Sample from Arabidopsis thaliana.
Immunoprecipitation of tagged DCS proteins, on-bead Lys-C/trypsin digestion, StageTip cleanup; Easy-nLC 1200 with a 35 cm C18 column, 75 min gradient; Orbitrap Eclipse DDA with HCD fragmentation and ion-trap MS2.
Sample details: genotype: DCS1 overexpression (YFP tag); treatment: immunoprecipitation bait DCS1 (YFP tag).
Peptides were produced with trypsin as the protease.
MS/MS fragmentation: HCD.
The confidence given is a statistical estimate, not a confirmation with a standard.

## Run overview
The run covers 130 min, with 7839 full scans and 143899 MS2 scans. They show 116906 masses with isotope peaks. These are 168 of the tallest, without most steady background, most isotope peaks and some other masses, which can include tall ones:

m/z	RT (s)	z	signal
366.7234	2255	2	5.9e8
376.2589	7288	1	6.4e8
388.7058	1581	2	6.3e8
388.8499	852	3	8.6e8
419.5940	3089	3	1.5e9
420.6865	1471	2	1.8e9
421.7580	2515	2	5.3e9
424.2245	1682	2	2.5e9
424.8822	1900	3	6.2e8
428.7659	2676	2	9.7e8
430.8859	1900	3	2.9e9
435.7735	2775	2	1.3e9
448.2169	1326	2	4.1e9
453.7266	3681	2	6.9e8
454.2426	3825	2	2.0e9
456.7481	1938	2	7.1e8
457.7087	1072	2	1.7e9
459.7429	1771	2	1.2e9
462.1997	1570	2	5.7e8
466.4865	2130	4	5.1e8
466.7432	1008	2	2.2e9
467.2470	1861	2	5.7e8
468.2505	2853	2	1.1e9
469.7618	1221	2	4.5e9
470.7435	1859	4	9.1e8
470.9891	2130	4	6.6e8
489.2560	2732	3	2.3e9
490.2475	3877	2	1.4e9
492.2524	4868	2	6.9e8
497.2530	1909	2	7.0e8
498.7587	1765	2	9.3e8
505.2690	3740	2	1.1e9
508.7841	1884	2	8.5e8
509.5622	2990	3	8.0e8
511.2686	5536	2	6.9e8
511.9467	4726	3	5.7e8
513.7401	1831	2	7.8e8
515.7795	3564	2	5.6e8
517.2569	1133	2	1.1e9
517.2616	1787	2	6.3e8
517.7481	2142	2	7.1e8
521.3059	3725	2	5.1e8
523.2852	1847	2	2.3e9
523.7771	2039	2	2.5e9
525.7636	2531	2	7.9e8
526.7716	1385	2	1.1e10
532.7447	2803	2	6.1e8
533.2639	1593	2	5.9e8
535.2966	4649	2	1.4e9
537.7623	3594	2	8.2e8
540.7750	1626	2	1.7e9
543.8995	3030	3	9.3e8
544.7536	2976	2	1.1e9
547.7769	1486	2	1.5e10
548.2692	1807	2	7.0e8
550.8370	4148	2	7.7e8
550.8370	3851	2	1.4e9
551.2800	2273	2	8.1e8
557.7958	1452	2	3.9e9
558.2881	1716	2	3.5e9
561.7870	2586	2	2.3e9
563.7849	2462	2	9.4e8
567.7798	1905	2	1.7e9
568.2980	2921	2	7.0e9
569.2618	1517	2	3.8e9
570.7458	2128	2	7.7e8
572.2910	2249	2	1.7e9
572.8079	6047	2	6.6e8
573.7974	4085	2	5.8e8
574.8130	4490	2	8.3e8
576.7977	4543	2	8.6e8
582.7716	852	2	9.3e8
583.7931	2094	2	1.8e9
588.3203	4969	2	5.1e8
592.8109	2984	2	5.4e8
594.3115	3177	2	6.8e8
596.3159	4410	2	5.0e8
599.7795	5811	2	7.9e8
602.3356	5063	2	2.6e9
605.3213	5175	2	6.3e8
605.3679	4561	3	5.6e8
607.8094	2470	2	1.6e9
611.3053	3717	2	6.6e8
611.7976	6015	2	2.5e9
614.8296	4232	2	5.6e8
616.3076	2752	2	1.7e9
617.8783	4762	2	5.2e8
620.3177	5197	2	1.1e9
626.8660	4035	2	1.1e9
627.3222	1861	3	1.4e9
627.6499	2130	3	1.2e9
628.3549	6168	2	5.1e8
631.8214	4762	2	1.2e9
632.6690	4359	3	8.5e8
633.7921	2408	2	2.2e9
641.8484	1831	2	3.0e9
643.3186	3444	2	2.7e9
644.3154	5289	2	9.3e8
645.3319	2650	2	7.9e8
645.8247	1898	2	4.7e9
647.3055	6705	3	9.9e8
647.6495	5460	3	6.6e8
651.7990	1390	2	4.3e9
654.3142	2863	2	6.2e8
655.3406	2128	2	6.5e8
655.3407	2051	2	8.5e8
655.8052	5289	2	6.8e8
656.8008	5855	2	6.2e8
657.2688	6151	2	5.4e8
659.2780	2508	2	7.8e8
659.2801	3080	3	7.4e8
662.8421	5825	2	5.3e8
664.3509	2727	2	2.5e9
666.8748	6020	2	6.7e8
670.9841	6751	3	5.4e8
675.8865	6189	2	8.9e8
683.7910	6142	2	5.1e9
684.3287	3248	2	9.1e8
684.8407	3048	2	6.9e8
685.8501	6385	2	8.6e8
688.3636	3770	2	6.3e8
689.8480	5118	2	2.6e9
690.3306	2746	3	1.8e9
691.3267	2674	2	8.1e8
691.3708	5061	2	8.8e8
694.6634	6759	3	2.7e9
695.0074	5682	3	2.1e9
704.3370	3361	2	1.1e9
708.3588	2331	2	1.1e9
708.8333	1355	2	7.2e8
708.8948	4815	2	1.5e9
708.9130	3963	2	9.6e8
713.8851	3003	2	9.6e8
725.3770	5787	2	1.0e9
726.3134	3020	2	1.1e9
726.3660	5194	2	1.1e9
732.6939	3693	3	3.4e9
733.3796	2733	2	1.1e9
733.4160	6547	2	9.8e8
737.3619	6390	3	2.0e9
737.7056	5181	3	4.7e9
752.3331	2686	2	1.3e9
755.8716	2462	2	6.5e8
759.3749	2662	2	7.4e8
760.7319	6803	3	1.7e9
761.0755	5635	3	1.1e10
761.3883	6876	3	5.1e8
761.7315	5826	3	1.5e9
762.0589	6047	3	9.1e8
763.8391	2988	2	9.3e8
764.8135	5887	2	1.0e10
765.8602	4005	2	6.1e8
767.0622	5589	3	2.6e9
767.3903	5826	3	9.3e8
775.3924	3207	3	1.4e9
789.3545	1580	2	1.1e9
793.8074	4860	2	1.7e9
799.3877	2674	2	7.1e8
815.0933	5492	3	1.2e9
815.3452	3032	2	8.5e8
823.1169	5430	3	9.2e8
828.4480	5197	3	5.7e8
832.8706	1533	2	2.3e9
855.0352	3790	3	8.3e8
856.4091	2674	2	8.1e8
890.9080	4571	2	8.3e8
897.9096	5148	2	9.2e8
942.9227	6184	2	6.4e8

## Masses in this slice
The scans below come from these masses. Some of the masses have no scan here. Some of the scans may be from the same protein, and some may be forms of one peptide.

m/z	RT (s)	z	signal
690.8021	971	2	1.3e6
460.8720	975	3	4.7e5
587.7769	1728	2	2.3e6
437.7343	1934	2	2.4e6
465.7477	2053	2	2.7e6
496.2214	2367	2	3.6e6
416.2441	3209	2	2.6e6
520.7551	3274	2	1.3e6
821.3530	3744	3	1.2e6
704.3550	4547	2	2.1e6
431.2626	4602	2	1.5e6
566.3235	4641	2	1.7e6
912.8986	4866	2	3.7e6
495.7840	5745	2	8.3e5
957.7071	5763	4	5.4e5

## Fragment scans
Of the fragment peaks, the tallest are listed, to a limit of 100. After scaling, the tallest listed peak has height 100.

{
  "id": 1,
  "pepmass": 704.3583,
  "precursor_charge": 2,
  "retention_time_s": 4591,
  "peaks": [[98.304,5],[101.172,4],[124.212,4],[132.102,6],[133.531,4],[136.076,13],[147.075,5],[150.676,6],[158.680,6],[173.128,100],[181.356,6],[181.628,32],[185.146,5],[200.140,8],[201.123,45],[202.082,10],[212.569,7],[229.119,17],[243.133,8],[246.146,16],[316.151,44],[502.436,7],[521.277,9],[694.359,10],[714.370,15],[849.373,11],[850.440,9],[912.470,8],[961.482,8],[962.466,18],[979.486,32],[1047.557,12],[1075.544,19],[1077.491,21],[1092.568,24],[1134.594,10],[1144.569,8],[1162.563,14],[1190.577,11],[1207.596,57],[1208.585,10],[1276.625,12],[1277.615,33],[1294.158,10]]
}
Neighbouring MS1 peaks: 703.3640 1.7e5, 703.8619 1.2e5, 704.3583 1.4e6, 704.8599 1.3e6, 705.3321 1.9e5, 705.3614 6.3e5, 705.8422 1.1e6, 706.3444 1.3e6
Hits:
- SLDIERPTYSNL (99%)
From: Tubulin alpha-1 chain (TUBA1, P11139)
Peak annotations: 132.102 (y1+) | 136.076 (Y immonium) | 173.128 (a2+) | 201.123 (b2+) | 202.082 (internal SN) | 229.119 (y2-NH3+) | 243.133 (internal IE) | 246.146 (y2+) | 316.151 (b3+) | 714.370 (b6+) | 850.440 (y7+) | 912.470 (b8+) | 961.482 (y8-H2O+) | 962.466 (y8-NH3+) | 979.486 (y8+) | 1075.544 (b9+) | 1092.568 (y9+) | 1144.569 (b10-H2O+) | 1162.563 (b10+) | 1190.577 (y10-NH3+) | 1207.596 (y10+) | 1276.625 (b11+)

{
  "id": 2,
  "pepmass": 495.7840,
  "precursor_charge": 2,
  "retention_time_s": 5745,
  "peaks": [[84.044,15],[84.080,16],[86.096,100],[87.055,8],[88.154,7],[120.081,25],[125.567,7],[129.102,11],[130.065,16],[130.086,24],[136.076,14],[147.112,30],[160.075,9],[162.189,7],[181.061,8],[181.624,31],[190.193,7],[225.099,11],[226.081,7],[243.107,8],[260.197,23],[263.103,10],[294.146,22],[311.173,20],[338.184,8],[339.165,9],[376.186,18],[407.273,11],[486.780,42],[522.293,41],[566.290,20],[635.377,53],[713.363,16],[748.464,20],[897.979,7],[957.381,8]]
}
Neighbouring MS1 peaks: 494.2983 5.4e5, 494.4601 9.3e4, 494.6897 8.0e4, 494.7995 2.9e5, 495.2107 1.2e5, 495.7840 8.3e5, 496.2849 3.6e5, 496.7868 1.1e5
Hits:
- QNILDFIK (99%)
From: Quinolinate synthase, chloroplastic (QS, Q9FGS4)
Peak annotations: 84.044 (Q-NH3 immonium) | 84.080 (K-NH3 immonium) | 86.096 (L/I immonium) | 87.055 (N immonium) | 120.081 (F immonium) | 129.102 (y1-H2O+) | 130.086 (y1-NH3+) | 147.112 (y1+) | 225.099 (b2-H2O+) | 226.081 (b2-NH3+) | 243.107 (b2+) | 260.197 (y2+) | 263.103 (internal DF) | 338.184 (b3-H2O+) | 339.165 (b3-NH3+) | 376.186 (internal LDF) | 407.273 (y3+) | 486.780 (precursor-H2O++) | 522.293 (y4+) | 566.290 (b5-H2O+) | 635.377 (y5+) | 713.363 (b6-H2O+) | 748.464 (y6+)

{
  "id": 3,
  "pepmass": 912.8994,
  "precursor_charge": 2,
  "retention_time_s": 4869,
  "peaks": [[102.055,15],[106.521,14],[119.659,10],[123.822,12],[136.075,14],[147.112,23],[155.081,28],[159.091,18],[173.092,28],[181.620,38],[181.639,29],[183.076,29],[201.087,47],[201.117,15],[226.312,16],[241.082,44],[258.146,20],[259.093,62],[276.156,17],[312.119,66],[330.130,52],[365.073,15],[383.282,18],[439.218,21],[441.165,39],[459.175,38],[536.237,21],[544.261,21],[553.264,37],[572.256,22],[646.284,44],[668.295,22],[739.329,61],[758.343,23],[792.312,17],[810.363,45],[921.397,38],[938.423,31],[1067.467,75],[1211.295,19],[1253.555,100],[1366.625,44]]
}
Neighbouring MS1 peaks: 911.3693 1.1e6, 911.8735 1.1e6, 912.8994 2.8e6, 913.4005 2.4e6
Hits:
- EAEELWEQAADNYEK (99%)
From: Protein HLB1 (HLB1, Q9FHY8)
Peak annotations: 102.055 (a1+) | 136.075 (Y immonium) | 147.112 (y1+) | 159.091 (W immonium) | 173.092 (a2+) | 183.076 (b2-H2O+) | 201.087 (b2+) | 241.082 (internal EE-H2O) | 258.146 (y2-H2O+) | 259.093 (internal EE) | 276.156 (y2+) | 312.119 (b3-H2O+) | 330.130 (b3+) | 439.218 (y3+) | 441.165 (b4-H2O+) | 459.175 (b4+) | 536.237 (y4-NH3+) | 544.261 (a5+) | 553.264 (y4+) | 572.256 (b5+) | 668.295 (y5+) | 739.329 (y6+) | 758.343 (b6+) | 810.363 (y7+) | 921.397 (y8-NH3+) | 938.423 (y8+) | 1067.467 (y9+) | 1253.555 (y10+) | 1366.625 (y11+)

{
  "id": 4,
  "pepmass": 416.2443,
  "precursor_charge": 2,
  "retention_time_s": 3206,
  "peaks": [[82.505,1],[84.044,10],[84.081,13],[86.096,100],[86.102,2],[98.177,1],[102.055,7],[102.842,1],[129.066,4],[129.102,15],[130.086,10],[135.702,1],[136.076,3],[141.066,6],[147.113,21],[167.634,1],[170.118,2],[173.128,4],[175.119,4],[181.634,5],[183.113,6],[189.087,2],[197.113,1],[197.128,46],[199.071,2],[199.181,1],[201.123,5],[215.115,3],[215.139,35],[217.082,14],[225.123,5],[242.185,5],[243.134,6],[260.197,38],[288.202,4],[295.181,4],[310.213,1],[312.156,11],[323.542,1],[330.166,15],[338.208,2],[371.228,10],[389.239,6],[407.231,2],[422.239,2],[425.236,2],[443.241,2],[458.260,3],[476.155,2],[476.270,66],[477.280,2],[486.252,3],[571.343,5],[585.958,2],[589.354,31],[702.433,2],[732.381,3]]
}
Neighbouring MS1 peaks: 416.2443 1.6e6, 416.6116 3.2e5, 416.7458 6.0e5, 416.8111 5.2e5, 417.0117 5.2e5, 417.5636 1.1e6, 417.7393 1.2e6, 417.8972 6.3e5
Hits:
- ELLSELK (98%)
From: Protein HLB1 (HLB1, Q9FHY8) (or a close relative)
Peak annotations: 84.044 (E-H2O immonium) | 84.081 (K-NH3 immonium) | 86.096 (L/I immonium) | 102.055 (a1+) | 129.102 (y1-H2O+) | 130.086 (y1-NH3+) | 147.113 (y1+) | 173.128 (internal LS-CO) | 183.113 (internal LS-H2O) | 189.087 (internal SE-CO) | 199.071 (internal SE-H2O) | 201.123 (internal LS) | 215.139 (a2+) | 217.082 (internal SE) | 225.123 (b2-H2O+) | 242.185 (y2-H2O+) | 243.134 (b2+) | 260.197 (y2+) | 295.181 (y5++) | 312.156 (internal LSE-H2O) | 330.166 (internal LSE) | 338.208 (b3-H2O+) | 371.228 (y3-H2O+) | 389.239 (y3+) | 425.236 (b4-H2O+) | 458.260 (y4-H2O+) | 476.270 (y4+) | 571.343 (y5-H2O+) | 589.354 (y5+) | 702.433 (y6+)

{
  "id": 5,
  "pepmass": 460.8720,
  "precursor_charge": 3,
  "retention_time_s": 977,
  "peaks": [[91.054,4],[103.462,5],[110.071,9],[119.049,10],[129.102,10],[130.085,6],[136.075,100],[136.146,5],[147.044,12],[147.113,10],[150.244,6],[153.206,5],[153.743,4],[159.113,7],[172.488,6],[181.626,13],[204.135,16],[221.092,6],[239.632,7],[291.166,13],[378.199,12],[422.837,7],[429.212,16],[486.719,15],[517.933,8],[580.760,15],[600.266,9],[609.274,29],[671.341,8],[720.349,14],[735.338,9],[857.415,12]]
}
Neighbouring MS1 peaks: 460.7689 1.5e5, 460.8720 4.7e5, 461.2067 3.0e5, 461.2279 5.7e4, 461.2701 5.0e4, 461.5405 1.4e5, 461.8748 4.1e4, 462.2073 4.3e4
Hits:
- YGSTDHDNLSSGK (99%)
From: Clathrin interactor EPSIN 1 (EPSIN1, Q8VY07)
Peak annotations: 110.071 (H immonium) | 129.102 (y1-H2O+) | 130.085 (y1-NH3+) | 136.075 (Y immonium) | 147.113 (y1+) | 204.135 (y2+) | 221.092 (b2+) | 291.166 (y3+) | 378.199 (y4+) | 429.212 (y8++) | 486.719 (y9++) | 580.760 (y11++) | 600.266 (y12-H2O++) | 609.274 (y12++) | 720.349 (y7+) | 857.415 (y8+)

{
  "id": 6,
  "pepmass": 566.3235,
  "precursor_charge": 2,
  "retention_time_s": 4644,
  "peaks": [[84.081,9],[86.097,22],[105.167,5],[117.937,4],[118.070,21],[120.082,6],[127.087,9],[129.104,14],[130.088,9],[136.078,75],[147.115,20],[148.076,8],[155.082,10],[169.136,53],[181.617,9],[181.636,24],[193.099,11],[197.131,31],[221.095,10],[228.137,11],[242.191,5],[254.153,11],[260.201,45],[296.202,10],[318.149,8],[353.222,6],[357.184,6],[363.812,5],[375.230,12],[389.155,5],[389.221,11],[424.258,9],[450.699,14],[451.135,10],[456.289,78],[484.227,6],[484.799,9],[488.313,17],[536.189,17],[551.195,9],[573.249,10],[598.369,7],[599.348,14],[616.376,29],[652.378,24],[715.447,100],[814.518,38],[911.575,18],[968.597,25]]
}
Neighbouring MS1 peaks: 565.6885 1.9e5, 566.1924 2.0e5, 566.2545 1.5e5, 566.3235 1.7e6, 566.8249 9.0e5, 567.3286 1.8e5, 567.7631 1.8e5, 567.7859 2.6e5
Hits:
- YGPVVQIDLK (99%)
From: Serine/arginine-rich-splicing factor SR34 (SR34, O22315) (or a close relative)
Peak annotations: 84.081 (K-NH3 immonium) | 86.097 (L/I immonium) | 127.087 (internal GP-CO) | 129.104 (y1-H2O+) | 130.088 (y1-NH3+) | 136.078 (Y immonium) | 147.115 (y1+) | 155.082 (internal GP) | 169.136 (internal PV-CO) | 193.099 (a2+) | 197.131 (internal PV) | 221.095 (b2+) | 228.137 (internal VQ) | 242.191 (y2-H2O+) | 254.153 (internal GPV) | 260.201 (y2+) | 296.202 (internal PVV) | 318.149 (b3+) | 353.222 (internal GPVV) | 357.184 (internal QID) | 375.230 (y3+) | 456.289 (y8++) | 484.799 (y9++) | 488.313 (y4+) | 598.369 (y5-H2O+) | 599.348 (y5-NH3+) | 616.376 (y5+) | 652.378 (internal PVVQID) | 715.447 (y6+) | 814.518 (y7+) | 911.575 (y8+) | 968.597 (y9+)

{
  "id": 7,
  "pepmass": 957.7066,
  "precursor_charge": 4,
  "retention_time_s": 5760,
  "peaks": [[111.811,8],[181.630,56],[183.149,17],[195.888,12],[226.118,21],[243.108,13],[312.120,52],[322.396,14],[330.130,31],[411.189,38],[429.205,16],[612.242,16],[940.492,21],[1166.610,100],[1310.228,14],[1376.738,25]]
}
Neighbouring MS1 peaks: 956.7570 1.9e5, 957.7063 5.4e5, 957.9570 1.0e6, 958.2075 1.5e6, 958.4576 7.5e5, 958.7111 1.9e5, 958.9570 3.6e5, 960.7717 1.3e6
Hits:
- [Acetyl]-ADTVEEPQLQNGAAPAESETEQNPIPEPQLQTEPK (60%)
- anything else (40%)
From: Protein HLB1 (HLB1, Q9FHY8), if the peptide is right
Peak annotations: 226.118 (internal PQ) | 243.108 (internal QN) | 312.120 (b3-H2O+) | 330.130 (b3+) | 411.189 (b4-H2O+) | 429.205 (b4+) | 940.492 (y8+) | 1166.610 (y10+) | 1376.738 (y12+)

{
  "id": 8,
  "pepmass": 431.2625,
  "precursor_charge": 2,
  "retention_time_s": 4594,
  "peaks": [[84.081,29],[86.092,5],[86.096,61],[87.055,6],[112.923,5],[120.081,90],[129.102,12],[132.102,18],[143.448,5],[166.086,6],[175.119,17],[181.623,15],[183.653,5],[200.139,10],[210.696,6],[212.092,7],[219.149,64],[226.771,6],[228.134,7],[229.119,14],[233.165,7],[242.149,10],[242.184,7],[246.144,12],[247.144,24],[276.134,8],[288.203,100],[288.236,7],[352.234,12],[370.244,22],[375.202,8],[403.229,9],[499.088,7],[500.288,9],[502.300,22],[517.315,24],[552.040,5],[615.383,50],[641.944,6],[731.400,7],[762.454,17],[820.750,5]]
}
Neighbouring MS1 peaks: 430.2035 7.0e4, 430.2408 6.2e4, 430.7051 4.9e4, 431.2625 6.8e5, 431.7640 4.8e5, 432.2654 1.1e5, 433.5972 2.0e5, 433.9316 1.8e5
Hits:
- VFIVLDR (95%)
From: ADP-ribosyl cyclase/cyclic ADP-ribose hydrolase (AT9943_LOCUS16097, A0A7G2F3X6)
Peak annotations: 86.096 (L/I immonium) | 120.081 (F immonium) | 175.119 (y1+) | 219.149 (a2+) | 229.119 (internal LD) | 247.144 (b2+) | 403.229 (y3+) | 502.300 (y4+) | 615.383 (y5+) | 762.454 (y6+)

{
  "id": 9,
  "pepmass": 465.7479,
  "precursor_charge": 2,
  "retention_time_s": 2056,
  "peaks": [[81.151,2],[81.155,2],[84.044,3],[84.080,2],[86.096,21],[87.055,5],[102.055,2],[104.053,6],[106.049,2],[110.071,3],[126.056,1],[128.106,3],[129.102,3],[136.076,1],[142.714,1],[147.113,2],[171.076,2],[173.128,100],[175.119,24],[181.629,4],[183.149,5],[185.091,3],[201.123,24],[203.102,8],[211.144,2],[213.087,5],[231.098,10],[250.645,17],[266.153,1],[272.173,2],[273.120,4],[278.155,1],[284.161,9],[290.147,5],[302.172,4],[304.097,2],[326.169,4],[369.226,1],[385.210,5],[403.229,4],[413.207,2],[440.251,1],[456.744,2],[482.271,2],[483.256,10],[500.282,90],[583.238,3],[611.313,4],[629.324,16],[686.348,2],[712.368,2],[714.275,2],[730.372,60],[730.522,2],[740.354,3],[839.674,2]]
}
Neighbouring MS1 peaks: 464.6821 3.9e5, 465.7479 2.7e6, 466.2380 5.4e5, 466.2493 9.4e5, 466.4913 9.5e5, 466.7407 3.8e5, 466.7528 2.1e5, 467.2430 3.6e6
Hits:
- SLTEPIDR (99%)
From: Quinolinate synthase, chloroplastic (QS, Q9FGS4) (or a close relative)
Peak annotations: 84.044 (E-H2O immonium) | 86.096 (L/I immonium) | 102.055 (E immonium) | 173.128 (a2+) | 175.119 (y1+) | 183.149 (internal PI-CO) | 201.123 (b2+) | 203.102 (internal TE-CO) | 211.144 (internal PI) | 213.087 (internal TE-H2O) | 231.098 (internal TE) | 250.645 (y4++) | 273.120 (y2-NH3+) | 284.161 (b3-H2O+) | 290.147 (y2+) | 302.172 (b3+) | 326.169 (internal PID) | 403.229 (y3+) | 413.207 (b4-H2O+) | 456.744 (precursor-H2O++) | 482.271 (y4-H2O+) | 483.256 (y4-NH3+) | 500.282 (y4+) | 611.313 (y5-H2O+) | 629.324 (y5+) | 712.368 (y6-H2O+) | 730.372 (y6+)

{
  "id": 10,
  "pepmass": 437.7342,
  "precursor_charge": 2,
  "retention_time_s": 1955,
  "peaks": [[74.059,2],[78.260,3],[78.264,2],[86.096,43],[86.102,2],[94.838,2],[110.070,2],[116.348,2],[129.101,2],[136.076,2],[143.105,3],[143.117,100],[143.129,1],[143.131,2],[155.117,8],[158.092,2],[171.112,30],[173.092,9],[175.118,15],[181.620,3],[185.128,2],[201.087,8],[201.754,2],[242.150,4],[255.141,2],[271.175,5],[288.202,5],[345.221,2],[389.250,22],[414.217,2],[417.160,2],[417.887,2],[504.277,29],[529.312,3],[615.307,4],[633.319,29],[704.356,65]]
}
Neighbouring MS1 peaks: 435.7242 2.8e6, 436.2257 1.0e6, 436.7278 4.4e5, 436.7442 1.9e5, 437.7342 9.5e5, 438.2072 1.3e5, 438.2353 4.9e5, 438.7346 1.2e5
Hits:
- GLAEDTLR (99%)
From: Protein HLB1 (HLB1, Q9FHY8)
Peak annotations: 74.059 (T immonium) | 86.096 (L/I immonium) | 143.117 (a2+) | 158.092 (y1-NH3+) | 171.112 (b2+) | 173.092 (internal AE-CO) | 175.118 (y1+) | 185.128 (internal LA) | 201.087 (internal AE) | 242.150 (b3+) | 271.175 (y2-NH3+) | 288.202 (y2+) | 389.250 (y3+) | 417.160 (internal AEDT) | 504.277 (y4+) | 615.307 (y5-H2O+) | 633.319 (y5+) | 704.356 (y6+)

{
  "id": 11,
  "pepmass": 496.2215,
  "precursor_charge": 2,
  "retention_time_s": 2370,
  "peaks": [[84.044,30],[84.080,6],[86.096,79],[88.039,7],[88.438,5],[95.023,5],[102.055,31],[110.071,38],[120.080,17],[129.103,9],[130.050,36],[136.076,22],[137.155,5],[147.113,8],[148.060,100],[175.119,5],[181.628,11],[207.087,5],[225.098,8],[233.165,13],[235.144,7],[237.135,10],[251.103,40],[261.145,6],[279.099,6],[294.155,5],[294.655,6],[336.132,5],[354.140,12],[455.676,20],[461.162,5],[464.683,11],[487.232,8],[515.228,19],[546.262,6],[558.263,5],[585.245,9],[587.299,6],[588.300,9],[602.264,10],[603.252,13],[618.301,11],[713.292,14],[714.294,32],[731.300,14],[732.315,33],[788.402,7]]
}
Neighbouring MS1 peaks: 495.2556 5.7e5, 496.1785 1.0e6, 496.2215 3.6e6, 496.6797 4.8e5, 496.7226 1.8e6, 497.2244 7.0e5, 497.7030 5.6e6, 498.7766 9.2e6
Hits:
- DYVHSEIE (80%)
- anything else (20%)
From: Pheophorbide a oxygenase, chloroplastic (PAO, Q9FYC2), if the peptide is right
Peak annotations: 84.044 (E-H2O immonium) | 86.096 (L/I immonium) | 88.039 (a1+) | 102.055 (E immonium) | 110.071 (H immonium) | 130.050 (y1-H2O+) | 136.076 (Y immonium) | 148.060 (y1+) | 207.087 (internal HS-H2O) | 225.098 (internal HS) | 237.135 (internal VH) | 251.103 (a2+) | 261.145 (y2+) | 279.099 (b2+) | 336.132 (internal HSE-H2O) | 354.140 (internal HSE) | 487.232 (a4+) | 515.228 (b4+) | 602.264 (b5+) | 713.292 (b6-H2O+) | 731.300 (b6+)

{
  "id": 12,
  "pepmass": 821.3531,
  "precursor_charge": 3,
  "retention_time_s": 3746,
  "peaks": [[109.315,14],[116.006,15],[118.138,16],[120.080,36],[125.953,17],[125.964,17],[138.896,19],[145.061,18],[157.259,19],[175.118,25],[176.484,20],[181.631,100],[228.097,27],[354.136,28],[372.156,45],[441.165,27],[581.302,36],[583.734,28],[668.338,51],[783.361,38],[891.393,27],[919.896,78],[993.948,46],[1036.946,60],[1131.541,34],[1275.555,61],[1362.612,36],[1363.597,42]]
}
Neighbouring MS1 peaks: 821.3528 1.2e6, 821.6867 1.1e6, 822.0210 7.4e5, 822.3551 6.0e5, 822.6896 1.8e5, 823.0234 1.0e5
Hits:
- SGSSASFGGSFQSGSSNFDSYKDR (90%)
From: Clathrin interactor EPSIN 1 (EPSIN1, Q8VY07)
Peak annotations: 120.080 (F immonium) | 145.061 (b2+) | 175.118 (y1+) | 372.156 (b5-H2O+) | 581.302 (y4+) | 668.338 (y5+) | 783.361 (y6+) | 891.393 (y16++) | 919.896 (y17++) | 1036.946 (y19++) | 1275.555 (y11+)

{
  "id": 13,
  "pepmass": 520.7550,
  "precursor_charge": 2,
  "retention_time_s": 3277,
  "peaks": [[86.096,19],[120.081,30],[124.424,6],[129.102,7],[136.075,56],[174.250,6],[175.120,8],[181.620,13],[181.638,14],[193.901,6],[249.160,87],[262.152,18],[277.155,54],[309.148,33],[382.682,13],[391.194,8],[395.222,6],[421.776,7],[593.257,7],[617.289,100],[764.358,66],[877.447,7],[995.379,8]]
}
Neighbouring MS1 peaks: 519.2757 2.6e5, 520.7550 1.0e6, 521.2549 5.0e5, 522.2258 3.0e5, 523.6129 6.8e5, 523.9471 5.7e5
Hits:
- YLFPEESR (99%)
From: Quinolinate synthase, chloroplastic (QS, Q9FGS4)
Peak annotations: 86.096 (L/I immonium) | 120.081 (F immonium) | 136.075 (Y immonium) | 175.120 (y1+) | 249.160 (a2+) | 262.152 (y2+) | 277.155 (b2+) | 309.148 (y5++) | 382.682 (y6++) | 391.194 (y3+) | 617.289 (y5+) | 764.358 (y6+) | 877.447 (y7+)

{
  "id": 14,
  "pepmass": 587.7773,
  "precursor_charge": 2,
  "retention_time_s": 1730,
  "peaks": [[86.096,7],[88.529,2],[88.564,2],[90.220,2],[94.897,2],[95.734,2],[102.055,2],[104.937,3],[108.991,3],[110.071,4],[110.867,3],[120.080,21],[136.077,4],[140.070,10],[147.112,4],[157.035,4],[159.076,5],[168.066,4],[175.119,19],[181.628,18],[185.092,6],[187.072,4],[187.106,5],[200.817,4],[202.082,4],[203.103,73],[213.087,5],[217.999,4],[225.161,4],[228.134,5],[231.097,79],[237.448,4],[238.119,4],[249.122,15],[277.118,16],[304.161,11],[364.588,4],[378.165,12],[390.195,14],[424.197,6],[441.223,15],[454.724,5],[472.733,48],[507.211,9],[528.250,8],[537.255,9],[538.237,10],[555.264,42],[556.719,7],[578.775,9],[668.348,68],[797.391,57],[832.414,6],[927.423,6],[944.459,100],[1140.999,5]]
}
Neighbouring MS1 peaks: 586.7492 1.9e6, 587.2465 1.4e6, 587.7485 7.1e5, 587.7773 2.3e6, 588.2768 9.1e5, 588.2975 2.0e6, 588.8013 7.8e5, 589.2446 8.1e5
Hits:
- TEFELNHER (99%)
From: Protein HLB1 (HLB1, Q9FHY8)
Peak annotations: 86.096 (L/I immonium) | 102.055 (E immonium) | 110.071 (H immonium) | 120.080 (F immonium) | 175.119 (y1+) | 203.103 (a2+) | 213.087 (b2-H2O+) | 228.134 (internal LN) | 231.097 (b2+) | 249.122 (internal EF-CO) | 277.118 (internal EF) | 304.161 (y2+) | 378.165 (b3+) | 390.195 (y6-H2O++) | 424.197 (y3-NH3+) | 441.223 (y3+) | 472.733 (y7++) | 507.211 (b4+) | 528.250 (y8-H2O++) | 537.255 (y8++) | 538.237 (y4-NH3+) | 555.264 (y4+) | 578.775 (precursor-H2O++) | 668.348 (y5+) | 797.391 (y6+) | 944.459 (y7+)

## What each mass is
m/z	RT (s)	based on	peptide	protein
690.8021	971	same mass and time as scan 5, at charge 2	YGSTDHDNLSSGK	EPSIN1
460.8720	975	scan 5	YGSTDHDNLSSGK	EPSIN1
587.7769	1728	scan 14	TEFELNHER	HLB1
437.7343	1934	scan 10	GLAEDTLR	HLB1
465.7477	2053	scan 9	SLTEPIDR	QS (or a close relative)
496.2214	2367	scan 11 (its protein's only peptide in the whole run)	DYVHSEIE (uncertain)	PAO, if the peptide is right (rests on one peptide)
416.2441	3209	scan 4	ELLSELK	HLB1 (or a close relative)
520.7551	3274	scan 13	YLFPEESR	QS
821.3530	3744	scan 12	SGSSASFGGSFQSGSSNFDSYKDR	EPSIN1
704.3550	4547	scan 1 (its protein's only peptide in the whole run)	SLDIERPTYSNL	TUBA1 (rests on one peptide)
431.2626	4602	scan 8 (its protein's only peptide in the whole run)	VFIVLDR	ADP-ribosyl cyclase/cyclic ADP-ribose hydrolase (A0A7G2F3X6) (rests on one peptide)
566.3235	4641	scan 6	YGPVVQIDLK	SR34 (or a close relative)
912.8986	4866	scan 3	EAEELWEQAADNYEK	HLB1
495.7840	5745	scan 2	QNILDFIK	QS
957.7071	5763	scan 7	[Acetyl]-ADTVEEPQLQNGAAPAESETEQNPIPEPQLQTEPK (uncertain)	HLB1, if the peptide is right

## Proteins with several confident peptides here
- Scans 2, 9 and 13: 3 peptides of Quinolinate synthase, chloroplastic (QS, Q9FGS4). These scans cover residues 97-104, 255-262 and 536-543 of its 718 residues. 1 of the peptides could also come from a close relative.
- Scans 3, 4, 10 and 14: 4 peptides of Protein HLB1 (HLB1, Q9FHY8). These scans cover residues 149-155, 293-307, 372-379 and 454-462 of its 565 residues. 1 of the peptides could also come from a close relative. Scan 7 may belong here too.
- Scans 5 and 12: 2 peptides of Clathrin interactor EPSIN 1 (EPSIN1, Q8VY07). These scans cover residues 174-197 and 232-244 of its 560 residues.